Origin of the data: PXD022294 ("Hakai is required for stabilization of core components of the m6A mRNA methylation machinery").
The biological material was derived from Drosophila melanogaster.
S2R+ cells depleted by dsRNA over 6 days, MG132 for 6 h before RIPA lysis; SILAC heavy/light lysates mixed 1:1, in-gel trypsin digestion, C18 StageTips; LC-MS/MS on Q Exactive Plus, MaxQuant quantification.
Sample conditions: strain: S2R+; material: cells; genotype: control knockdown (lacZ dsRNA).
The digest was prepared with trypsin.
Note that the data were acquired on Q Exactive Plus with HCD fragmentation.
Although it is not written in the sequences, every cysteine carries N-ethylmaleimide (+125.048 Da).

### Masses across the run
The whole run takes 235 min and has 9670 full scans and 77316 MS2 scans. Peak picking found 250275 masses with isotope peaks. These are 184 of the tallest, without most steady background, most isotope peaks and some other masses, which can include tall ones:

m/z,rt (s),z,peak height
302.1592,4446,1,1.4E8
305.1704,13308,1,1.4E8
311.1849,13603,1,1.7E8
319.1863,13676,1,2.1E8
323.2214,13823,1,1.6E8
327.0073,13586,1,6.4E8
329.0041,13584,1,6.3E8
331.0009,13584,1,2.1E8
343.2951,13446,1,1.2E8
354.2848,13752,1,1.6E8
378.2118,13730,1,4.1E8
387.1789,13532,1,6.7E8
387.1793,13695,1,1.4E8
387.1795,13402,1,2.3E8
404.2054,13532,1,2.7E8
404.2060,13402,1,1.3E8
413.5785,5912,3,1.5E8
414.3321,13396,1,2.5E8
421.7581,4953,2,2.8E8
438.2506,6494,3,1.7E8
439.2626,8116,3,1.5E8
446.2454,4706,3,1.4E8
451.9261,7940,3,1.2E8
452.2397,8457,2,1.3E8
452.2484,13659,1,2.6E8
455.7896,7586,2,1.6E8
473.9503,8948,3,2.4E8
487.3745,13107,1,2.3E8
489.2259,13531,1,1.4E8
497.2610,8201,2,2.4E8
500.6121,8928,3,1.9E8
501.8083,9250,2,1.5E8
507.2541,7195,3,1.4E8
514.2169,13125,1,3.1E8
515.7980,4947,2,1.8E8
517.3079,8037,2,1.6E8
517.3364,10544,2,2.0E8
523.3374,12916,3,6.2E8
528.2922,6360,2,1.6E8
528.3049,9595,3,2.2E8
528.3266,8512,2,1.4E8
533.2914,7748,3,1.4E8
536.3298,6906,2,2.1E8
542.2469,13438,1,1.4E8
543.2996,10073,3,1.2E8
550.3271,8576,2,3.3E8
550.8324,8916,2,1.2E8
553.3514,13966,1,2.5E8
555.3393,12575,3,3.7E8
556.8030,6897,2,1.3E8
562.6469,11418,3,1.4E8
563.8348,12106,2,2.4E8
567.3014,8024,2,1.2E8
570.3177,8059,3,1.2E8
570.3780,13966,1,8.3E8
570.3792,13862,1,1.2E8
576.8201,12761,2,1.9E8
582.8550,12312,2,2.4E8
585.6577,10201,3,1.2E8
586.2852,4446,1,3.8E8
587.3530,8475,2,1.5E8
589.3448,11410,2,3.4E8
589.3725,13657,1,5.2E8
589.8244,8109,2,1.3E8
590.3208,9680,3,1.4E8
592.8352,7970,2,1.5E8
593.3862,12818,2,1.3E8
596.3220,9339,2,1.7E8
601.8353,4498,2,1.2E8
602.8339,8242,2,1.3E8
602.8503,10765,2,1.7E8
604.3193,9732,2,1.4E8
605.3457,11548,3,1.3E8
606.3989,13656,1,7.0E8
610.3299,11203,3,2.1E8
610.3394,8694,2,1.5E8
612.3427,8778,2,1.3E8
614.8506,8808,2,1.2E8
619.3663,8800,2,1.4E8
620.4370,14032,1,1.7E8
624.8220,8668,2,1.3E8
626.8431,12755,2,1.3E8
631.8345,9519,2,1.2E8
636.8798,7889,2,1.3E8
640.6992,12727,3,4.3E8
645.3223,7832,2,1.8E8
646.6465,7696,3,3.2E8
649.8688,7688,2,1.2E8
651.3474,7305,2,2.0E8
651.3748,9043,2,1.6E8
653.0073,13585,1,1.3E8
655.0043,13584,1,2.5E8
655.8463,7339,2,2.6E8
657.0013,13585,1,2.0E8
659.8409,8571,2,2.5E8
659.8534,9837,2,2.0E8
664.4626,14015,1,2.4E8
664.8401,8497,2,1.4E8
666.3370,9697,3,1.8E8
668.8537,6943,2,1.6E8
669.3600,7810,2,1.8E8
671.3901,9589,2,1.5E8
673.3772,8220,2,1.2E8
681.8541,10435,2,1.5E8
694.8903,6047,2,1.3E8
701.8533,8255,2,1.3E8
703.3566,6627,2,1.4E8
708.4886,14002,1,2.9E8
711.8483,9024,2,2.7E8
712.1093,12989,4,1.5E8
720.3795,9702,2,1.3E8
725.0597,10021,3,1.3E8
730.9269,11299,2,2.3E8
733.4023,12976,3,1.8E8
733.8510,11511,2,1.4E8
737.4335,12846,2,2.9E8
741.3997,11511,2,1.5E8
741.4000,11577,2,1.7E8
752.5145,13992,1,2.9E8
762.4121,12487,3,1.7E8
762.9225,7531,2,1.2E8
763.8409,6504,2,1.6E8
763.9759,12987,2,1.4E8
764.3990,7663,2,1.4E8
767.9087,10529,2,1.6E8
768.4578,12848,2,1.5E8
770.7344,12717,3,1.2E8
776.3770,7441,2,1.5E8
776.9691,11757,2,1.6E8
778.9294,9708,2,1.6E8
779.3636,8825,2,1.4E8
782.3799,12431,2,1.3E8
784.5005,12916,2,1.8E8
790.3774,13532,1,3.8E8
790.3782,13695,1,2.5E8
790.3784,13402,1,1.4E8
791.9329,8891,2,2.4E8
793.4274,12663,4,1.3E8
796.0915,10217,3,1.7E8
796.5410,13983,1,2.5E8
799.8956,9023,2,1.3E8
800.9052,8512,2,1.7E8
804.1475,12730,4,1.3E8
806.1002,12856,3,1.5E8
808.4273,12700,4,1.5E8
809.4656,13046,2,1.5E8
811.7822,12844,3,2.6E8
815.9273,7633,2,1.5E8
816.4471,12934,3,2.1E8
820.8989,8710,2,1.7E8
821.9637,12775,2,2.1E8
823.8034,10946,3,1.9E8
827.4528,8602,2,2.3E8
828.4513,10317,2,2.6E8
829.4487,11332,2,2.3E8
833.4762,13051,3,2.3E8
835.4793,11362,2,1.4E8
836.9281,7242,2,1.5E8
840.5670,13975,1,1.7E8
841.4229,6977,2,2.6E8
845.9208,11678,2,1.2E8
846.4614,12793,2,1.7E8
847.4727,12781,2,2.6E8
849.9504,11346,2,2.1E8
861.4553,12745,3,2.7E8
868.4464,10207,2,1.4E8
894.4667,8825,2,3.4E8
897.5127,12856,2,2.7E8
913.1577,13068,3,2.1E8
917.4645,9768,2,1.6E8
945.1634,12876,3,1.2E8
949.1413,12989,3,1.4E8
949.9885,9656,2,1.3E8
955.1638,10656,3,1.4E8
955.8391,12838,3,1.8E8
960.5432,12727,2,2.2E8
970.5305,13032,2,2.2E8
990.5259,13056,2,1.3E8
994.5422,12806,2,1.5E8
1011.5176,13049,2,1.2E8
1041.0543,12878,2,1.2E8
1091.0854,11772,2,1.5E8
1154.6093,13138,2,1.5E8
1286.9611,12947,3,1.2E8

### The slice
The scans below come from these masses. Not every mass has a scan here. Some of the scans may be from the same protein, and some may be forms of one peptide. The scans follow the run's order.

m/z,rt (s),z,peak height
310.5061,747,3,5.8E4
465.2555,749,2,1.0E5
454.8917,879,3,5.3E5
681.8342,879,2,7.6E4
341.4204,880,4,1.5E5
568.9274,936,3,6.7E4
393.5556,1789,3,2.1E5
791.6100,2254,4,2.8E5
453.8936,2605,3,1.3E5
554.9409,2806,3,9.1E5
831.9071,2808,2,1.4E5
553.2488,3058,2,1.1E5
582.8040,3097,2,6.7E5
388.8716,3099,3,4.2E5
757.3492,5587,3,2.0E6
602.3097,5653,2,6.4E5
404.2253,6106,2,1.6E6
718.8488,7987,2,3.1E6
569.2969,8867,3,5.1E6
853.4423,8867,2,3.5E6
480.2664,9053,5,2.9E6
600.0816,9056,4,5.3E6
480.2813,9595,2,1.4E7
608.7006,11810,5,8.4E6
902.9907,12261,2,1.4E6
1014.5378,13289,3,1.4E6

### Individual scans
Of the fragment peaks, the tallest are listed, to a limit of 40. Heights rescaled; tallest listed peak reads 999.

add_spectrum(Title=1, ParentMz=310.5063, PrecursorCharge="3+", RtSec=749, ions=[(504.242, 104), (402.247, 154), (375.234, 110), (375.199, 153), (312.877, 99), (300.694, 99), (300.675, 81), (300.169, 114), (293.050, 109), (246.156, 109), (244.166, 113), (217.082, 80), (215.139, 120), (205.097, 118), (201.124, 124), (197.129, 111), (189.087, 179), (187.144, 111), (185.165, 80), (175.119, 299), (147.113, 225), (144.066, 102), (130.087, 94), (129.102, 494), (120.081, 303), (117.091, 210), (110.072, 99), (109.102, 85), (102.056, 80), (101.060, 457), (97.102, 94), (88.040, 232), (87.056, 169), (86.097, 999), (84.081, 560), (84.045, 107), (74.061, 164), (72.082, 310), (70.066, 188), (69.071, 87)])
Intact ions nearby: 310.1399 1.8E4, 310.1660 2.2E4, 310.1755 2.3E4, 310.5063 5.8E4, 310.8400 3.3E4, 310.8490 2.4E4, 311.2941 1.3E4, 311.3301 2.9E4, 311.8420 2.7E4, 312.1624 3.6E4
Leading candidate: DTLNKNPK (0.90)
Identified fragments:
  70.07 immonium P
  74.06 y1²⁺
  84.08 immonium K-NH3
  86.10 immonium L/I
  87.06 immonium N
  88.04 a1
  129.10 y1-H2O
  130.09 y1-NH3
  147.11 y1
  189.09 a2
  217.08 b2
  244.17 y2
  300.68 y5²⁺

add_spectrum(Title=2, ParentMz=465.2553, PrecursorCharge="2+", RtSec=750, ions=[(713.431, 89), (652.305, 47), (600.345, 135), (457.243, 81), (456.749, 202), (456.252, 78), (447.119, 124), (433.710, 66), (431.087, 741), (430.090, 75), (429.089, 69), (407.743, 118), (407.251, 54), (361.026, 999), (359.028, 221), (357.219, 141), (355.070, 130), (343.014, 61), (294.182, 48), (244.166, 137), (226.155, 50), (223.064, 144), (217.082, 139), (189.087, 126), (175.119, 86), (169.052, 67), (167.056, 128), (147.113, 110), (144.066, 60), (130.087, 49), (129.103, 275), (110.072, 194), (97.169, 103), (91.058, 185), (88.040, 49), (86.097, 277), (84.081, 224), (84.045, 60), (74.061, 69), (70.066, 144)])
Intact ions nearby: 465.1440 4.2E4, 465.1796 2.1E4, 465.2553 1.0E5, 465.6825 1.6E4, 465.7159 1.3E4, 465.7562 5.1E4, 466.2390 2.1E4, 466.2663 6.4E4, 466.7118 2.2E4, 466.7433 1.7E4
Same neutral mass as scan 1, at another charge and at about the same time. Shared peaks include scan 1's b2, y1 and y2.
Leading candidate: DTLNKNPK (0.99)
Identified fragments:
  70.07 immonium P
  74.06 immonium T
  84.08 immonium K-NH3
  86.10 immonium L/I
  88.04 a1
  129.10 y1-H2O
  130.09 y1-NH3
  147.11 y1
  189.09 a2
  217.08 b2
  226.16 y2-H2O
  244.17 y2
  357.22 y6²⁺
  407.74 y7²⁺
  456.25 precursor-H2O²⁺
  600.35 y5
  713.43 y6

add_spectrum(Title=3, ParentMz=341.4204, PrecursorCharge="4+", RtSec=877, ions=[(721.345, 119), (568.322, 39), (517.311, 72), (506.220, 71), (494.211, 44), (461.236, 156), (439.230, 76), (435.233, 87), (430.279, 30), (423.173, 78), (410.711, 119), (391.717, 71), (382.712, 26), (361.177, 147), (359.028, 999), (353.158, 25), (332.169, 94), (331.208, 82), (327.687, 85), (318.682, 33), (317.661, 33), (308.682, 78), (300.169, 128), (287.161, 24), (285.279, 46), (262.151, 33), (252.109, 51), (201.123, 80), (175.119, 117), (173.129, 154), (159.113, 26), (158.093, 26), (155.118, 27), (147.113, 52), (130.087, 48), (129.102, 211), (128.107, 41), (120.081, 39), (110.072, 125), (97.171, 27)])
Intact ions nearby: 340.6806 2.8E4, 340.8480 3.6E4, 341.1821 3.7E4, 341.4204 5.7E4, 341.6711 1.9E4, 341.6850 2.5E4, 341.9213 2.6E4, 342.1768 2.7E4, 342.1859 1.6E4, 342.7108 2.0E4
Leading candidate: NHGGGASGAHSVGVR (0.99)
Identified fragments:
  110.07 immonium H
  158.09 y1-NH3
  175.12 y1
  252.11 b2
  318.68 y6-H2O²⁺
  327.69 y6²⁺
  331.21 y3
  353.16 internal-SGAH
  382.71 y8-H2O²⁺
  391.72 y8²⁺
  423.17 b5
  430.28 y4
  435.23 y9²⁺
  494.21 b6
  517.31 y5

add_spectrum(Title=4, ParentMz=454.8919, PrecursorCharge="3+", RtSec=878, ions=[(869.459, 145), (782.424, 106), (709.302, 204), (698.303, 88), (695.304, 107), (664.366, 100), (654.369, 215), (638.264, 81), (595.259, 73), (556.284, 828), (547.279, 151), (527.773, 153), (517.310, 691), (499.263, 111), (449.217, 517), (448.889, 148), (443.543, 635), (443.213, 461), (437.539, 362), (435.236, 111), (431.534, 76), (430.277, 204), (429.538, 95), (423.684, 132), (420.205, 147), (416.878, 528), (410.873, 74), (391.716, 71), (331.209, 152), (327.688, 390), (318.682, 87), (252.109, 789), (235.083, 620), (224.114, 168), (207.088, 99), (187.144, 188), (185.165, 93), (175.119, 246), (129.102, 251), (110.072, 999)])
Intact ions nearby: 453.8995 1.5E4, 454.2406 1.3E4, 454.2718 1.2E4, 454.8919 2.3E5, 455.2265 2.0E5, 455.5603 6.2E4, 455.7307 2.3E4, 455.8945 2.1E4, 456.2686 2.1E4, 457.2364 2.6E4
The same neutral mass as scan 3, at another charge and at about the same time. Shared peaks include that scan's b2, y1, y3, y4, y5, y6²⁺, y8²⁺ and y9²⁺.
Leading candidate: NHGGGASGAHSVGVR (0.99)
Identified fragments:
  110.07 immonium H
  175.12 y1
  224.11 a2
  235.08 b2-NH3
  252.11 b2
  318.68 y6-H2O²⁺
  327.69 y6²⁺
  331.21 y3
  391.72 y8²⁺
  416.88 y14³⁺
  423.68 b10²⁺
  430.28 y4
  435.24 y9²⁺
  448.89 precursor-H2O³⁺
  449.22 precursor-NH3³⁺
  499.26 y11²⁺
  517.31 y5
  527.77 y12²⁺
  547.28 y13-H2O²⁺
  556.28 y13²⁺
  638.26 b8
  654.37 y6
  709.30 b9
  782.42 y8
  869.46 y9

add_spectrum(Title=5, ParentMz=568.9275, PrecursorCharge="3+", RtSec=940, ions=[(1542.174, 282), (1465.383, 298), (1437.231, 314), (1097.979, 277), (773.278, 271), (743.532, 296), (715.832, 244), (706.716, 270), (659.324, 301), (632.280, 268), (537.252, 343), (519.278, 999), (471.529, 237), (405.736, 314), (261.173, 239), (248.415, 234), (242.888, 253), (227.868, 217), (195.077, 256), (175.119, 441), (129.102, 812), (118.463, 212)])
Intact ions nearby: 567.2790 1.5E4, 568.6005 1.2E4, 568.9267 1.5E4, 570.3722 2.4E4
Leading candidate: unknown

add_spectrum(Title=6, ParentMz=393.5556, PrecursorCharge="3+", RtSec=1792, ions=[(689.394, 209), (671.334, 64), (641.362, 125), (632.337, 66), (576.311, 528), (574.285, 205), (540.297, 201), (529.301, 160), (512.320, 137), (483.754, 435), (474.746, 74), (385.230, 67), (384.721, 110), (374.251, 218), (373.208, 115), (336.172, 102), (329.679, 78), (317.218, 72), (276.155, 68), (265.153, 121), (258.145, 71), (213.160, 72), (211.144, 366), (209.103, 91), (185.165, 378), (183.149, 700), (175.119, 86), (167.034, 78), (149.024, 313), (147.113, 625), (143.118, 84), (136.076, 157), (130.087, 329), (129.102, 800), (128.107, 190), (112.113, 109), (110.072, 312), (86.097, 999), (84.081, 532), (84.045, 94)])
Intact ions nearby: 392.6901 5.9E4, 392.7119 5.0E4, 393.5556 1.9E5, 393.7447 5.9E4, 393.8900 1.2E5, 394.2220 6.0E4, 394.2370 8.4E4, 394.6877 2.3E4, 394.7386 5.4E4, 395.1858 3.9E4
Leading candidate: VLGKDHPDVAK (0.99)
Identified fragments:
  84.08 immonium K-NH3
  86.10 immonium L/I
  110.07 immonium H
  129.10 y1-H2O
  130.09 y1-NH3
  147.11 y1
  185.17 a2
  213.16 b2
  265.15 y5²⁺
  317.22 y3
  474.75 y9-H2O²⁺
  483.75 y9²⁺
  529.30 y5
  540.30 y10²⁺

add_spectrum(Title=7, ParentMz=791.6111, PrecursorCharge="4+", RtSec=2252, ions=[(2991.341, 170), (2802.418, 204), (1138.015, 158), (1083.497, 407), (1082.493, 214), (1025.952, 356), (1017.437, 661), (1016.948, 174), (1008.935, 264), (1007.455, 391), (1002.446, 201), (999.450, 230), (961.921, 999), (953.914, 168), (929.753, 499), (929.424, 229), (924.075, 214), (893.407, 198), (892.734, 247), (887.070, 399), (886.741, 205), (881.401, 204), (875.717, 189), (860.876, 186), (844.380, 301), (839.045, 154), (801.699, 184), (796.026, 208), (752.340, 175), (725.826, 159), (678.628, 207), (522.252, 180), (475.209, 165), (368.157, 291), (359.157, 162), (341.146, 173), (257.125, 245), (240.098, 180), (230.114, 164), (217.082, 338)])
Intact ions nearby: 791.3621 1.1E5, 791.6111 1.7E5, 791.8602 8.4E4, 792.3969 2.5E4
Leading candidate: AASEQQQQQLQGEQHEHNNNNNINSSSK via the M+1 peak (0.90)
Identified fragments:
  230.11 b3
  341.15 b4-H2O
  359.16 b4
  522.25 y5
  892.73 y23³⁺
  961.92 y17²⁺
  999.45 b9
  1007.46 y26³⁺
  1016.95 y18-H2O²⁺
  1017.44 y18-NH3²⁺
  1025.95 y18²⁺
  1082.49 y19²⁺
  1138.02 y20-NH3²⁺

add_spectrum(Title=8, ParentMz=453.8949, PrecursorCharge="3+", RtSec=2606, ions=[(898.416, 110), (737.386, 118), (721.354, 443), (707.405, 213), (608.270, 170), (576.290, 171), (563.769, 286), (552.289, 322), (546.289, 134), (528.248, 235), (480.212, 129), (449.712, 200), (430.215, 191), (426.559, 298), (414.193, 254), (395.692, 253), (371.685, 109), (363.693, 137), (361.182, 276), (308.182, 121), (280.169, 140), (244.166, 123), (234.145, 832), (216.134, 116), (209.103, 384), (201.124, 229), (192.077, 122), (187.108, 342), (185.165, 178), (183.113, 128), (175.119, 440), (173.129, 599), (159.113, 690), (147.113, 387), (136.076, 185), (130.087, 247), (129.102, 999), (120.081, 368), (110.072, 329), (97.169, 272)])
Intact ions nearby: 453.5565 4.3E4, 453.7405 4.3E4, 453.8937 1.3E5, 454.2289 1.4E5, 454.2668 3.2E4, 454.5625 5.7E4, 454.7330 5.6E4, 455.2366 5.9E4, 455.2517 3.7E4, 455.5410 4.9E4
Leading candidate: AHEREFGAIDSK (0.90)
Identified fragments:
  110.07 immonium H
  120.08 immonium F
  129.10 y1-H2O
  130.09 y1-NH3
  147.11 y1
  209.10 b2
  216.13 y2-H2O
  234.15 y2
  414.19 b7²⁺
  430.22 y11³⁺
  449.71 b8²⁺
  563.77 b10²⁺
  576.29 y10²⁺
  737.39 y7
  898.42 b8

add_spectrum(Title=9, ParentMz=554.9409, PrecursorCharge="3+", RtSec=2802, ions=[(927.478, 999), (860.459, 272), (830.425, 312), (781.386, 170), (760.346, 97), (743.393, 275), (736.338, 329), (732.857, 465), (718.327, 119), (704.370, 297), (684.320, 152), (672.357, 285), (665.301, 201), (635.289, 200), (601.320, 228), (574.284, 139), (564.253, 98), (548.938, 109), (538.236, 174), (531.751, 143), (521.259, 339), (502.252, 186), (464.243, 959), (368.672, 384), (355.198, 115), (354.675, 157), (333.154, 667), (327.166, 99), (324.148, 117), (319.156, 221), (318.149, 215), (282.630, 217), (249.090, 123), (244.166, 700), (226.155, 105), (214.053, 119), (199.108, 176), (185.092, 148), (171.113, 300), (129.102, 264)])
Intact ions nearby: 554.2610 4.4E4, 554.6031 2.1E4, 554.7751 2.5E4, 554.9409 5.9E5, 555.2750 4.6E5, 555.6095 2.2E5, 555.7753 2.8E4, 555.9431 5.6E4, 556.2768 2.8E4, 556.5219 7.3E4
Leading candidate: TPSQNHAPSAAVEEPK (0.99)
Identified fragments:
  129.10 y1-H2O
  171.11 a2
  185.09 internal-PS
  199.11 b2
  226.16 y2-H2O
  244.17 y2
  324.15 b6-H2O²⁺
  327.17 internal-APSA
  333.15 b6²⁺
  355.20 y3-H2O
  368.67 b7²⁺
  464.24 y9²⁺
  502.25 y4
  521.26 y15³⁺
  531.75 b11²⁺
  548.94 precursor-H2O³⁺
  564.25 internal-PSQNH
  601.32 y5
  635.29 internal-PSQNHA
  665.30 b6
  672.36 y6
  718.33 b7-H2O
  732.86 y14²⁺
  736.34 b7
  743.39 y7
  781.39 y15²⁺
  830.43 y8
  927.48 y9

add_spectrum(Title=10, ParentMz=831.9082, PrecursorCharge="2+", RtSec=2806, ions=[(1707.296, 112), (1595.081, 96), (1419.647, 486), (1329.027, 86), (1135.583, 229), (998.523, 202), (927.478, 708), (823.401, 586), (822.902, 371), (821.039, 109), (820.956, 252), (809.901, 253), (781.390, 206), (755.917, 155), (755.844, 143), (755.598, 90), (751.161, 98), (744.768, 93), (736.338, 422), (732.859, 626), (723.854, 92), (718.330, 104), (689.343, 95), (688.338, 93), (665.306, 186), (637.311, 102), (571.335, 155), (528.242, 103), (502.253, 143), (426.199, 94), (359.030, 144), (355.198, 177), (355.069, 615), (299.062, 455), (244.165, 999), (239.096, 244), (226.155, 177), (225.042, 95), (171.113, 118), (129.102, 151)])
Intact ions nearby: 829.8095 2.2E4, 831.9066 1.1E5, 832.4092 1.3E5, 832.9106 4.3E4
The same neutral mass as scan 9, in a different charge state and at about the same time. The peaks in common include that scan's b6, b7, y2, y4, y9, y14²⁺ and y15²⁺.
Leading candidate: TPSQNHAPSAAVEEPK (0.99)
Identified fragments:
  129.10 y1-H2O
  171.11 a2
  226.16 y2-H2O
  244.17 y2
  355.20 y3-H2O
  502.25 y4
  528.24 b5
  637.31 a6
  665.31 b6
  689.34 y13²⁺
  718.33 b7-H2O
  723.85 y14-H2O²⁺
  732.86 y14²⁺
  736.34 b7
  781.39 y15²⁺
  822.90 precursor-H2O²⁺
  823.40 precursor-NH3²⁺
  927.48 y9
  998.52 y10
  1135.58 y11
  1419.65 b14

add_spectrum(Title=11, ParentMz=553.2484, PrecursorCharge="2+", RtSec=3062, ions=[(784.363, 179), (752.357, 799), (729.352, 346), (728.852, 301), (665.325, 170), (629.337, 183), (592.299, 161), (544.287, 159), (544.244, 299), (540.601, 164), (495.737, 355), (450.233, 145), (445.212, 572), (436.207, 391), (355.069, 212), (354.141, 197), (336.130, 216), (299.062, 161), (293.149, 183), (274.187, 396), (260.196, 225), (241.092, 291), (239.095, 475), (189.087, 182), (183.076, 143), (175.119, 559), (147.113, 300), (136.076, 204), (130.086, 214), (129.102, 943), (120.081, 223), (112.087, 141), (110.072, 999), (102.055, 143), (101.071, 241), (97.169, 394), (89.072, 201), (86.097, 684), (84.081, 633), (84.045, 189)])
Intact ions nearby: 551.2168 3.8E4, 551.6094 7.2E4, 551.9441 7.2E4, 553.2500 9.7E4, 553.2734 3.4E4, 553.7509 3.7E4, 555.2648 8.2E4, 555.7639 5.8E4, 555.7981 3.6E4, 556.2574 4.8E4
Leading candidate: DTHSFDEVR (0.95)
Identified fragments:
  84.05 immonium E-H2O
  102.06 immonium E
  110.07 immonium H
  112.09 immonium R-NH3
  120.08 immonium F
  175.12 y1
  189.09 a2
  274.19 y2
  336.13 b3-H2O
  354.14 b3
  436.21 y7-H2O²⁺
  445.21 y7²⁺
  495.74 y8²⁺
  544.24 precursor-H2O²⁺
  665.33 y5
  752.36 y6

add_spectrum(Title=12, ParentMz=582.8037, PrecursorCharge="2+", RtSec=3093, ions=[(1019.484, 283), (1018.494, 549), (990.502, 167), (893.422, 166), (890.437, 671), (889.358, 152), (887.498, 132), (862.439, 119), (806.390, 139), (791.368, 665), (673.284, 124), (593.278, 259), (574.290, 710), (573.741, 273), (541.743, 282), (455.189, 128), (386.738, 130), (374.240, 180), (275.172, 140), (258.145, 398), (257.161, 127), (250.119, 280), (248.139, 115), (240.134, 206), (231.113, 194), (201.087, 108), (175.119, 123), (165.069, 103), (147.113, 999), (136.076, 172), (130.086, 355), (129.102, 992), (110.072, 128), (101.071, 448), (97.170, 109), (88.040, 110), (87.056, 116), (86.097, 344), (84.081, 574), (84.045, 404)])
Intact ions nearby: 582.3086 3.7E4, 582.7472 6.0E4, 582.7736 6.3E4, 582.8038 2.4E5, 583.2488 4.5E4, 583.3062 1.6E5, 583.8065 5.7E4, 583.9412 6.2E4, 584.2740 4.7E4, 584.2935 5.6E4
Leading candidate: NYDRIEVQK (0.90)
Identified fragments:
  84.05 immonium E-H2O
  84.08 immonium K-NH3
  86.10 immonium L/I
  87.06 a1
  88.04 immonium D
  101.07 immonium Q
  129.10 y1-H2O
  130.09 y1-NH3
  136.08 immonium Y
  147.11 y1
  250.12 a2
  257.16 y2-H2O
  258.15 y2-NH3
  275.17 y2
  374.24 y3
  386.74 y6²⁺
  574.29 precursor-NH3²⁺
  791.37 b6
  862.44 a7
  887.50 y7
  890.44 b7
  990.50 a8
  1018.49 b8

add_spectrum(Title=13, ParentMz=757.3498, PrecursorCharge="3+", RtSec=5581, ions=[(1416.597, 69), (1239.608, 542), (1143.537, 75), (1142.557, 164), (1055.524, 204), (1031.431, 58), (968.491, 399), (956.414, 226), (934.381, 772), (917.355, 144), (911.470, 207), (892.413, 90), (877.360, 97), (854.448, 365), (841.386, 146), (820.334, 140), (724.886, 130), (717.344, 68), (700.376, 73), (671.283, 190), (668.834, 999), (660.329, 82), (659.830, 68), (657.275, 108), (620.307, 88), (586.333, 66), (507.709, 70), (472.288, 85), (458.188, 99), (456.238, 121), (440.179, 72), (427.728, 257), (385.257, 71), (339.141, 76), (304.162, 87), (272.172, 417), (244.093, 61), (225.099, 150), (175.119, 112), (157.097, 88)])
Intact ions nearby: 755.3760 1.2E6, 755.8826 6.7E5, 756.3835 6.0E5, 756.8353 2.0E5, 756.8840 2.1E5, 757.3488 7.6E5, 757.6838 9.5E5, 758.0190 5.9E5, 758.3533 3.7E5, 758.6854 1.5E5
Leading candidate: SHNFGNYGGPPSSGGPGNNSLPR (0.99)
Identified fragments:
  175.12 y1
  225.10 b2
  272.17 y2
  339.14 b3
  385.26 y3
  427.73 y8²⁺
  456.24 y9²⁺
  472.29 y4
  507.71 b10-NH3²⁺
  586.33 y5
  620.31 y13²⁺
  657.28 b6
  659.83 y14-H2O²⁺
  660.33 y14-H2O²⁺ M+1
  668.83 y14²⁺
  671.28 b14-H2O²⁺
  700.38 y6
  717.34 y16-NH3²⁺
  820.33 b7
  854.45 y8
  877.36 b8
  911.47 y9
  917.36 b9-NH3
  934.38 b9
  968.49 y10
  1031.43 b10
  1055.52 y11
  1142.56 y12
  1239.61 y13
  1416.60 b15

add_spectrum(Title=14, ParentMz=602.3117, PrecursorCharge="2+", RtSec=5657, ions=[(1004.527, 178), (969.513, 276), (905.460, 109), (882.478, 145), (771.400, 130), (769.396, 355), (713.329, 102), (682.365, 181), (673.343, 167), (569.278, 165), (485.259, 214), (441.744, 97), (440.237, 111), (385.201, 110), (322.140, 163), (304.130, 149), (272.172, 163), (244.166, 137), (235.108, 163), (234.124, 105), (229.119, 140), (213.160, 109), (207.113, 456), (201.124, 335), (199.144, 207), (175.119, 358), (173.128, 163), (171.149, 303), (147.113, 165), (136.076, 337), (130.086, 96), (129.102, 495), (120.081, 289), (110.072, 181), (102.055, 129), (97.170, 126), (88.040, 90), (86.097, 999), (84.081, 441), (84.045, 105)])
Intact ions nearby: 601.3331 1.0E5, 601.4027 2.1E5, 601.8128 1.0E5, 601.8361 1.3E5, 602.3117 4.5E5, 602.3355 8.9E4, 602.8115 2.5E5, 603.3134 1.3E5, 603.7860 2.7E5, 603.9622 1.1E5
Leading candidate: SFSLSIEHQR (0.99)
Identified fragments:
  84.05 immonium E-H2O
  86.10 immonium L/I
  102.06 immonium E
  110.07 immonium H
  120.08 immonium F
  173.13 internal-SL-CO
  175.12 y1
  201.12 internal-SL
  207.11 a2
  235.11 b2
  304.13 b3-H2O
  322.14 b3
  385.20 y6²⁺
  440.24 y3
  441.74 y7²⁺
  485.26 y8²⁺
  569.28 y4
  682.37 y5
  769.40 y6
  882.48 y7
  969.51 y8

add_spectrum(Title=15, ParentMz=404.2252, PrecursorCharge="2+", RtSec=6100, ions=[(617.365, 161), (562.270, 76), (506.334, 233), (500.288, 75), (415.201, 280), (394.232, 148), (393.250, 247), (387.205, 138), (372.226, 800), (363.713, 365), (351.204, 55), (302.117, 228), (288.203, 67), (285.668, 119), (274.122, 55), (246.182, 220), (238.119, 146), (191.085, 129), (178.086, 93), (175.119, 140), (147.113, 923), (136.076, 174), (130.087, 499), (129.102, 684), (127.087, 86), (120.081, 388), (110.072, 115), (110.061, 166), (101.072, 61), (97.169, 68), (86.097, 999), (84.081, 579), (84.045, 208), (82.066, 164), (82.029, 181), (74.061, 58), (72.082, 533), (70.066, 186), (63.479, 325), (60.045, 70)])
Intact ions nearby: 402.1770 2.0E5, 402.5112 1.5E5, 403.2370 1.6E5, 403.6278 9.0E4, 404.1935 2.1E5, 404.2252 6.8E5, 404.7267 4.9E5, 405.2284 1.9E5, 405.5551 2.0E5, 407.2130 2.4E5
Leading candidate: SGRGGFVK (0.30)
Identified fragments:
  60.05 a1
  72.08 immonium V
  84.08 immonium K-NH3
  120.08 immonium F
  129.10 y1-H2O
  130.09 y1-NH3
  147.11 y1
  246.18 y2
  393.25 y3
  415.20 b5
  562.27 b6

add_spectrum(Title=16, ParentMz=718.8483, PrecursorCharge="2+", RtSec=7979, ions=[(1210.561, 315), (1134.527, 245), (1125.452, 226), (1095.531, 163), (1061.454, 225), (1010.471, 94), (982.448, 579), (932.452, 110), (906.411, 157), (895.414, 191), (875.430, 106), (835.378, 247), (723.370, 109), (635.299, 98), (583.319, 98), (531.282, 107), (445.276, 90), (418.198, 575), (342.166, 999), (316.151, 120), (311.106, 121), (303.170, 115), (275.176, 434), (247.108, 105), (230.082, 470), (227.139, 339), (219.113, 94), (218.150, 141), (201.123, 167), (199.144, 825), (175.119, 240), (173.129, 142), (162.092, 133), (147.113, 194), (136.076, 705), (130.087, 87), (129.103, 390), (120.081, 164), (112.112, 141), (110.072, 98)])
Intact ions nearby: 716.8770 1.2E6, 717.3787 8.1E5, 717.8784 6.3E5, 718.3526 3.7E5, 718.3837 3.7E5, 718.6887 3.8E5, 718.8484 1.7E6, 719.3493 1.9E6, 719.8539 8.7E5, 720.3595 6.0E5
Leading candidate: unknown

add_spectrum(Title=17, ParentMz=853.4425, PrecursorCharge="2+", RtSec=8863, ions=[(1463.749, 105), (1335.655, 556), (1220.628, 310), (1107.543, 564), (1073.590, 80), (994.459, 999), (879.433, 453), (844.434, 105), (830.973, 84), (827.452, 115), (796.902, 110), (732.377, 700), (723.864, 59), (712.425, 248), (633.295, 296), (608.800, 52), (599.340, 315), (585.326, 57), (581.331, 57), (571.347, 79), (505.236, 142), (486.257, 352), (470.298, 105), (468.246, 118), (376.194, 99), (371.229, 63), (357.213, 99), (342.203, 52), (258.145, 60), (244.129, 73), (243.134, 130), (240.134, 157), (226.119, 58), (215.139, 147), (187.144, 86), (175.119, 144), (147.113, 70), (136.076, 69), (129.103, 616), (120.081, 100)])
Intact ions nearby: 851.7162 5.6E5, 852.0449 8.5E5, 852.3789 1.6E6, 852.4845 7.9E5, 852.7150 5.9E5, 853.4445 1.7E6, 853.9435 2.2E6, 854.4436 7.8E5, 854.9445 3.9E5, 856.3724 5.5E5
Leading candidate: IEKDLIDFVQENSR (0.99)
Identified fragments:
  120.08 immonium F
  175.12 y1
  215.14 a2
  240.13 internal-EK-H2O
  243.13 b2
  244.13 internal-KD
  258.15 internal-EK
  342.20 internal-DLI
  357.21 internal-KDL
  371.23 b3
  376.19 y3
  468.25 b4-H2O
  470.30 internal-KDLI
  486.26 b4
  505.24 y4
  571.35 a5
  581.33 b5-H2O
  599.34 b5
  633.30 y5
  712.43 b6
  723.86 y12-NH3²⁺
  796.90 y13²⁺
  827.45 b7
  844.43 precursor-H2O²⁺
  879.43 y7
  994.46 y8
  1073.59 b9
  1107.54 y9
  1220.63 y10
  1335.66 y11
  1463.75 y12

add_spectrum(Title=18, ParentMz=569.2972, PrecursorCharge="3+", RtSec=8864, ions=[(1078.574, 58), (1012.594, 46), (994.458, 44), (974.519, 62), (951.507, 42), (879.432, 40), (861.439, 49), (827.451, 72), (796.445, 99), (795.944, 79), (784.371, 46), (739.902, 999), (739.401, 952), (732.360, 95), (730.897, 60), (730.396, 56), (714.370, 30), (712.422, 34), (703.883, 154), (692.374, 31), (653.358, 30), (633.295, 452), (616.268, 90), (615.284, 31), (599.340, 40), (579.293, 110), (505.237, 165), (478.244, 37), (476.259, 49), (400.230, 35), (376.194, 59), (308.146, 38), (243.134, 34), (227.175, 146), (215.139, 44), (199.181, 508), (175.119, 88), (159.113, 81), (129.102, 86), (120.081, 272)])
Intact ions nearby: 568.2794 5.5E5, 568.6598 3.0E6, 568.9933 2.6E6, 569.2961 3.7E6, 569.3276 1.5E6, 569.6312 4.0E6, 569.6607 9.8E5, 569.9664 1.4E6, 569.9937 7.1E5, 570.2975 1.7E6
Same neutral mass as scan 17, at another charge and at about the same time. Recurring here: scan 17's b6, b7, y1, y3, y4, y5, y7 and y8.
Leading candidate: IEKDLIDFVQENSR (0.99)
Identified fragments:
  120.08 immonium F
  175.12 y1
  215.14 a2
  243.13 b2
  308.15 y5-H2O²⁺
  376.19 y3
  505.24 y4
  599.34 b5
  615.28 y5-H2O
  616.27 y5-NH3
  633.30 y5
  712.42 b6
  732.36 y6
  827.45 b7
  879.43 y7
  974.52 b8
  994.46 y8
Likely interfering peptide: LIATARPAAFITTMAR (3+, m/z 568.66): b2 227.18, y4 478.24, y5 579.29, y6 692.37, b10 1012.59, y10 1078.57

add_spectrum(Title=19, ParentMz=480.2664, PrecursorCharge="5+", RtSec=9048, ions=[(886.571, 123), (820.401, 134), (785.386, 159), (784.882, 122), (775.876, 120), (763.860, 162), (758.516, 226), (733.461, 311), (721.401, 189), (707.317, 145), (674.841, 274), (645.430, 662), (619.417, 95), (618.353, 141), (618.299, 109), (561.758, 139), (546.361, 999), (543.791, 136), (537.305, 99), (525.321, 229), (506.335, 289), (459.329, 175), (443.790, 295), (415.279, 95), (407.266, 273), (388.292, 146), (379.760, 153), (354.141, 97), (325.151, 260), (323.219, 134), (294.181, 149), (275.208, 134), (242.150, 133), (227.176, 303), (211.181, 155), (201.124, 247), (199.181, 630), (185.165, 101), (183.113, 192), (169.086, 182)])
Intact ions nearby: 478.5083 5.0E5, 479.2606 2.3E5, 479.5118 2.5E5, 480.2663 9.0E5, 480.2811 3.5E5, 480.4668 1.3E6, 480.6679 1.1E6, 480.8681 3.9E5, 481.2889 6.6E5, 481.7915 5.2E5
Leading candidate: LLTDHPKLENGEYGALVSALKK via the M+1 peak (0.90)
Identified fragments:
  199.18 a2
  227.18 b2
  242.15 internal-GAL
  275.21 y2
  323.22 y6²⁺
  354.14 internal-TDH
  379.76 y7²⁺
  388.29 y3
  415.28 y8²⁺
  443.79 y9²⁺
  459.33 y4
  525.32 y10²⁺
  546.36 y5
  618.35 y12²⁺
  645.43 y6
  758.52 y7
  775.88 b14-NH3²⁺
  886.57 y9

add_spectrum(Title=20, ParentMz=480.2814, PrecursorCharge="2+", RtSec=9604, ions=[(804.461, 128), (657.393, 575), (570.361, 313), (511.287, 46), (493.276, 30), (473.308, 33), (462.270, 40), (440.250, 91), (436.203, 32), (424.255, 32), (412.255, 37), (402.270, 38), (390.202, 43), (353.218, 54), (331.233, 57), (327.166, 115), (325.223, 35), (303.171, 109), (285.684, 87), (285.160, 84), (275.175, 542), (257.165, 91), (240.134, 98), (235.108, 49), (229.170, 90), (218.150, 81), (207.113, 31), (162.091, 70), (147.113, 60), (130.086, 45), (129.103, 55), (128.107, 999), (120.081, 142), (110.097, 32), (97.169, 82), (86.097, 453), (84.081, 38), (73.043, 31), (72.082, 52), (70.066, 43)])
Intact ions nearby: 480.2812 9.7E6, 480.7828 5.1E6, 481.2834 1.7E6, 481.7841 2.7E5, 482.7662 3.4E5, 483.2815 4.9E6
Leading candidate: unidentified

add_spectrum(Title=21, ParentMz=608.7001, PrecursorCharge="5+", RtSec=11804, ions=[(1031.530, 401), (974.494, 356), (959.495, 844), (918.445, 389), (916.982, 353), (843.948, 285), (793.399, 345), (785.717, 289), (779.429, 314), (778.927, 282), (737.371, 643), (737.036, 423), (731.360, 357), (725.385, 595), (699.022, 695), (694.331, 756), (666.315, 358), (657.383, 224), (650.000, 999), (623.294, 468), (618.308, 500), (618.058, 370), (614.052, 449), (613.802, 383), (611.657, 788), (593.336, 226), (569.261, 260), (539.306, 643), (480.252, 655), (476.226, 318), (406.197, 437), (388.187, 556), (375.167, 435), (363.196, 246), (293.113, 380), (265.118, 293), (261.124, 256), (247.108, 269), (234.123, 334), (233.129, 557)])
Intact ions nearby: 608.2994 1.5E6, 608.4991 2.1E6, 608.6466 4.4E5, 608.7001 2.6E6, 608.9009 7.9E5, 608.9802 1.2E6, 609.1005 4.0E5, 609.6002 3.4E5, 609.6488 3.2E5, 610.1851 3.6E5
Leading candidate: no confident match

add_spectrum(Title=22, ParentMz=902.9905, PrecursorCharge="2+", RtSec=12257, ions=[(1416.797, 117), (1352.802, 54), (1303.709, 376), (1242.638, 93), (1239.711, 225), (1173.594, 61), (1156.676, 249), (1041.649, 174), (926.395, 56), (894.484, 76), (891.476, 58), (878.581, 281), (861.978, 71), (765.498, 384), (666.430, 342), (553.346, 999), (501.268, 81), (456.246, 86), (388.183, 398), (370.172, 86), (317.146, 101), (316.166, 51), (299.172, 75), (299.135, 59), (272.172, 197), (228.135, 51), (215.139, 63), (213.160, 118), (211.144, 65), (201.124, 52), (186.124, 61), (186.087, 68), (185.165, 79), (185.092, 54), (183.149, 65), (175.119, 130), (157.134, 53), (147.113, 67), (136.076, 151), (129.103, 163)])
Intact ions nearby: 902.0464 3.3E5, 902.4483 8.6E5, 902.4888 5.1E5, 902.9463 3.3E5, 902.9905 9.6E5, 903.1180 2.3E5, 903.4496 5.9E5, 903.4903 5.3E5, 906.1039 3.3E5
Leading candidate: not identified

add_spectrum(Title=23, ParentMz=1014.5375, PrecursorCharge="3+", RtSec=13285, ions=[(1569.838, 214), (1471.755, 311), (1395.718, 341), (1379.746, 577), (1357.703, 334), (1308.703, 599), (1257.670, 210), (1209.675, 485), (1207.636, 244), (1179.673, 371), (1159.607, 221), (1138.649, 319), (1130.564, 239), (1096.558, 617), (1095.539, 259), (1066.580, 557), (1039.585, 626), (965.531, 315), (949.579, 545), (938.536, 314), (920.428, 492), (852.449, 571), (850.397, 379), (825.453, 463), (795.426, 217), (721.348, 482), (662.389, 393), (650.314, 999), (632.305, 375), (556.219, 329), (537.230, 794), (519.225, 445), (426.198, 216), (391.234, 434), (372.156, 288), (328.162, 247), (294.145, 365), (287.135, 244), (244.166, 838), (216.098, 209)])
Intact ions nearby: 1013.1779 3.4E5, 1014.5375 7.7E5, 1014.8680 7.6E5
Leading candidate: no confident match

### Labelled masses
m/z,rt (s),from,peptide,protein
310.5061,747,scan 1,DTLNKNPK,enc
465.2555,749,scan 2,DTLNKNPK,enc
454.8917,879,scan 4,NHGGGASGAHSVGVR,enc
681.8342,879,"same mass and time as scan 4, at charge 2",NHGGGASGAHSVGVR,enc
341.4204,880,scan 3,NHGGGASGAHSVGVR,enc
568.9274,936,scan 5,not assigned,-
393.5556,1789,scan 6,VLGKDHPDVAK,Klc
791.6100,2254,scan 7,AASEQQQQQLQGEQHEHNNNNNINSSSK via the M+1 peak,enc
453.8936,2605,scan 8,AHEREFGAIDSK,Klc
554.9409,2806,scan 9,TPSQNHAPSAAVEEPK,enc
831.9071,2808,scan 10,TPSQNHAPSAAVEEPK,enc
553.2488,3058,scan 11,DTHSFDEVR,enc
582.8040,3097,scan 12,NYDRIEVQK,enc
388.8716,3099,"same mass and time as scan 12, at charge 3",NYDRIEVQK,enc
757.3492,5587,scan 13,SHNFGNYGGPPSSGGPGNNSLPR,enc
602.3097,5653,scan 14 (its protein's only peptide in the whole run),SFSLSIEHQR,smg (rests on one peptide)
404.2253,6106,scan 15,SGRGGFVK (only a guess),"enc, if the peptide is right"
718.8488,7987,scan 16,not assigned,-
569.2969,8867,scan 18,IEKDLIDFVQENSR,enc
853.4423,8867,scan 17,IEKDLIDFVQENSR,enc
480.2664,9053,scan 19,LLTDHPKLENGEYGALVSALKK via the M+1 peak,msps
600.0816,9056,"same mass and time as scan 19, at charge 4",LLTDHPKLENGEYGALVSALKK via the M+1 peak,msps
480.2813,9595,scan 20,not assigned,-
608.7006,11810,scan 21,not assigned,-
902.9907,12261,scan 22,not assigned,-
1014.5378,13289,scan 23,not assigned,-

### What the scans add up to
- Scans 1, 2, 3, 4, 7, 9, 10, 11, 12, 13, 17 and 18: 8 peptides of Protein encore (enc, Q8MSX1). These scans cover residues 168-195, 435-442, 450-463, 532-540, 639-661, 849-857, 944-959 and 1451-1465 of its 1818 residues. Scan 15 may belong here too.
- Scans 6 and 8: 2 peptides of Kinesin light chain (Klc, P46824). These scans cover residues 303-313 and 384-395 of its 508 residues.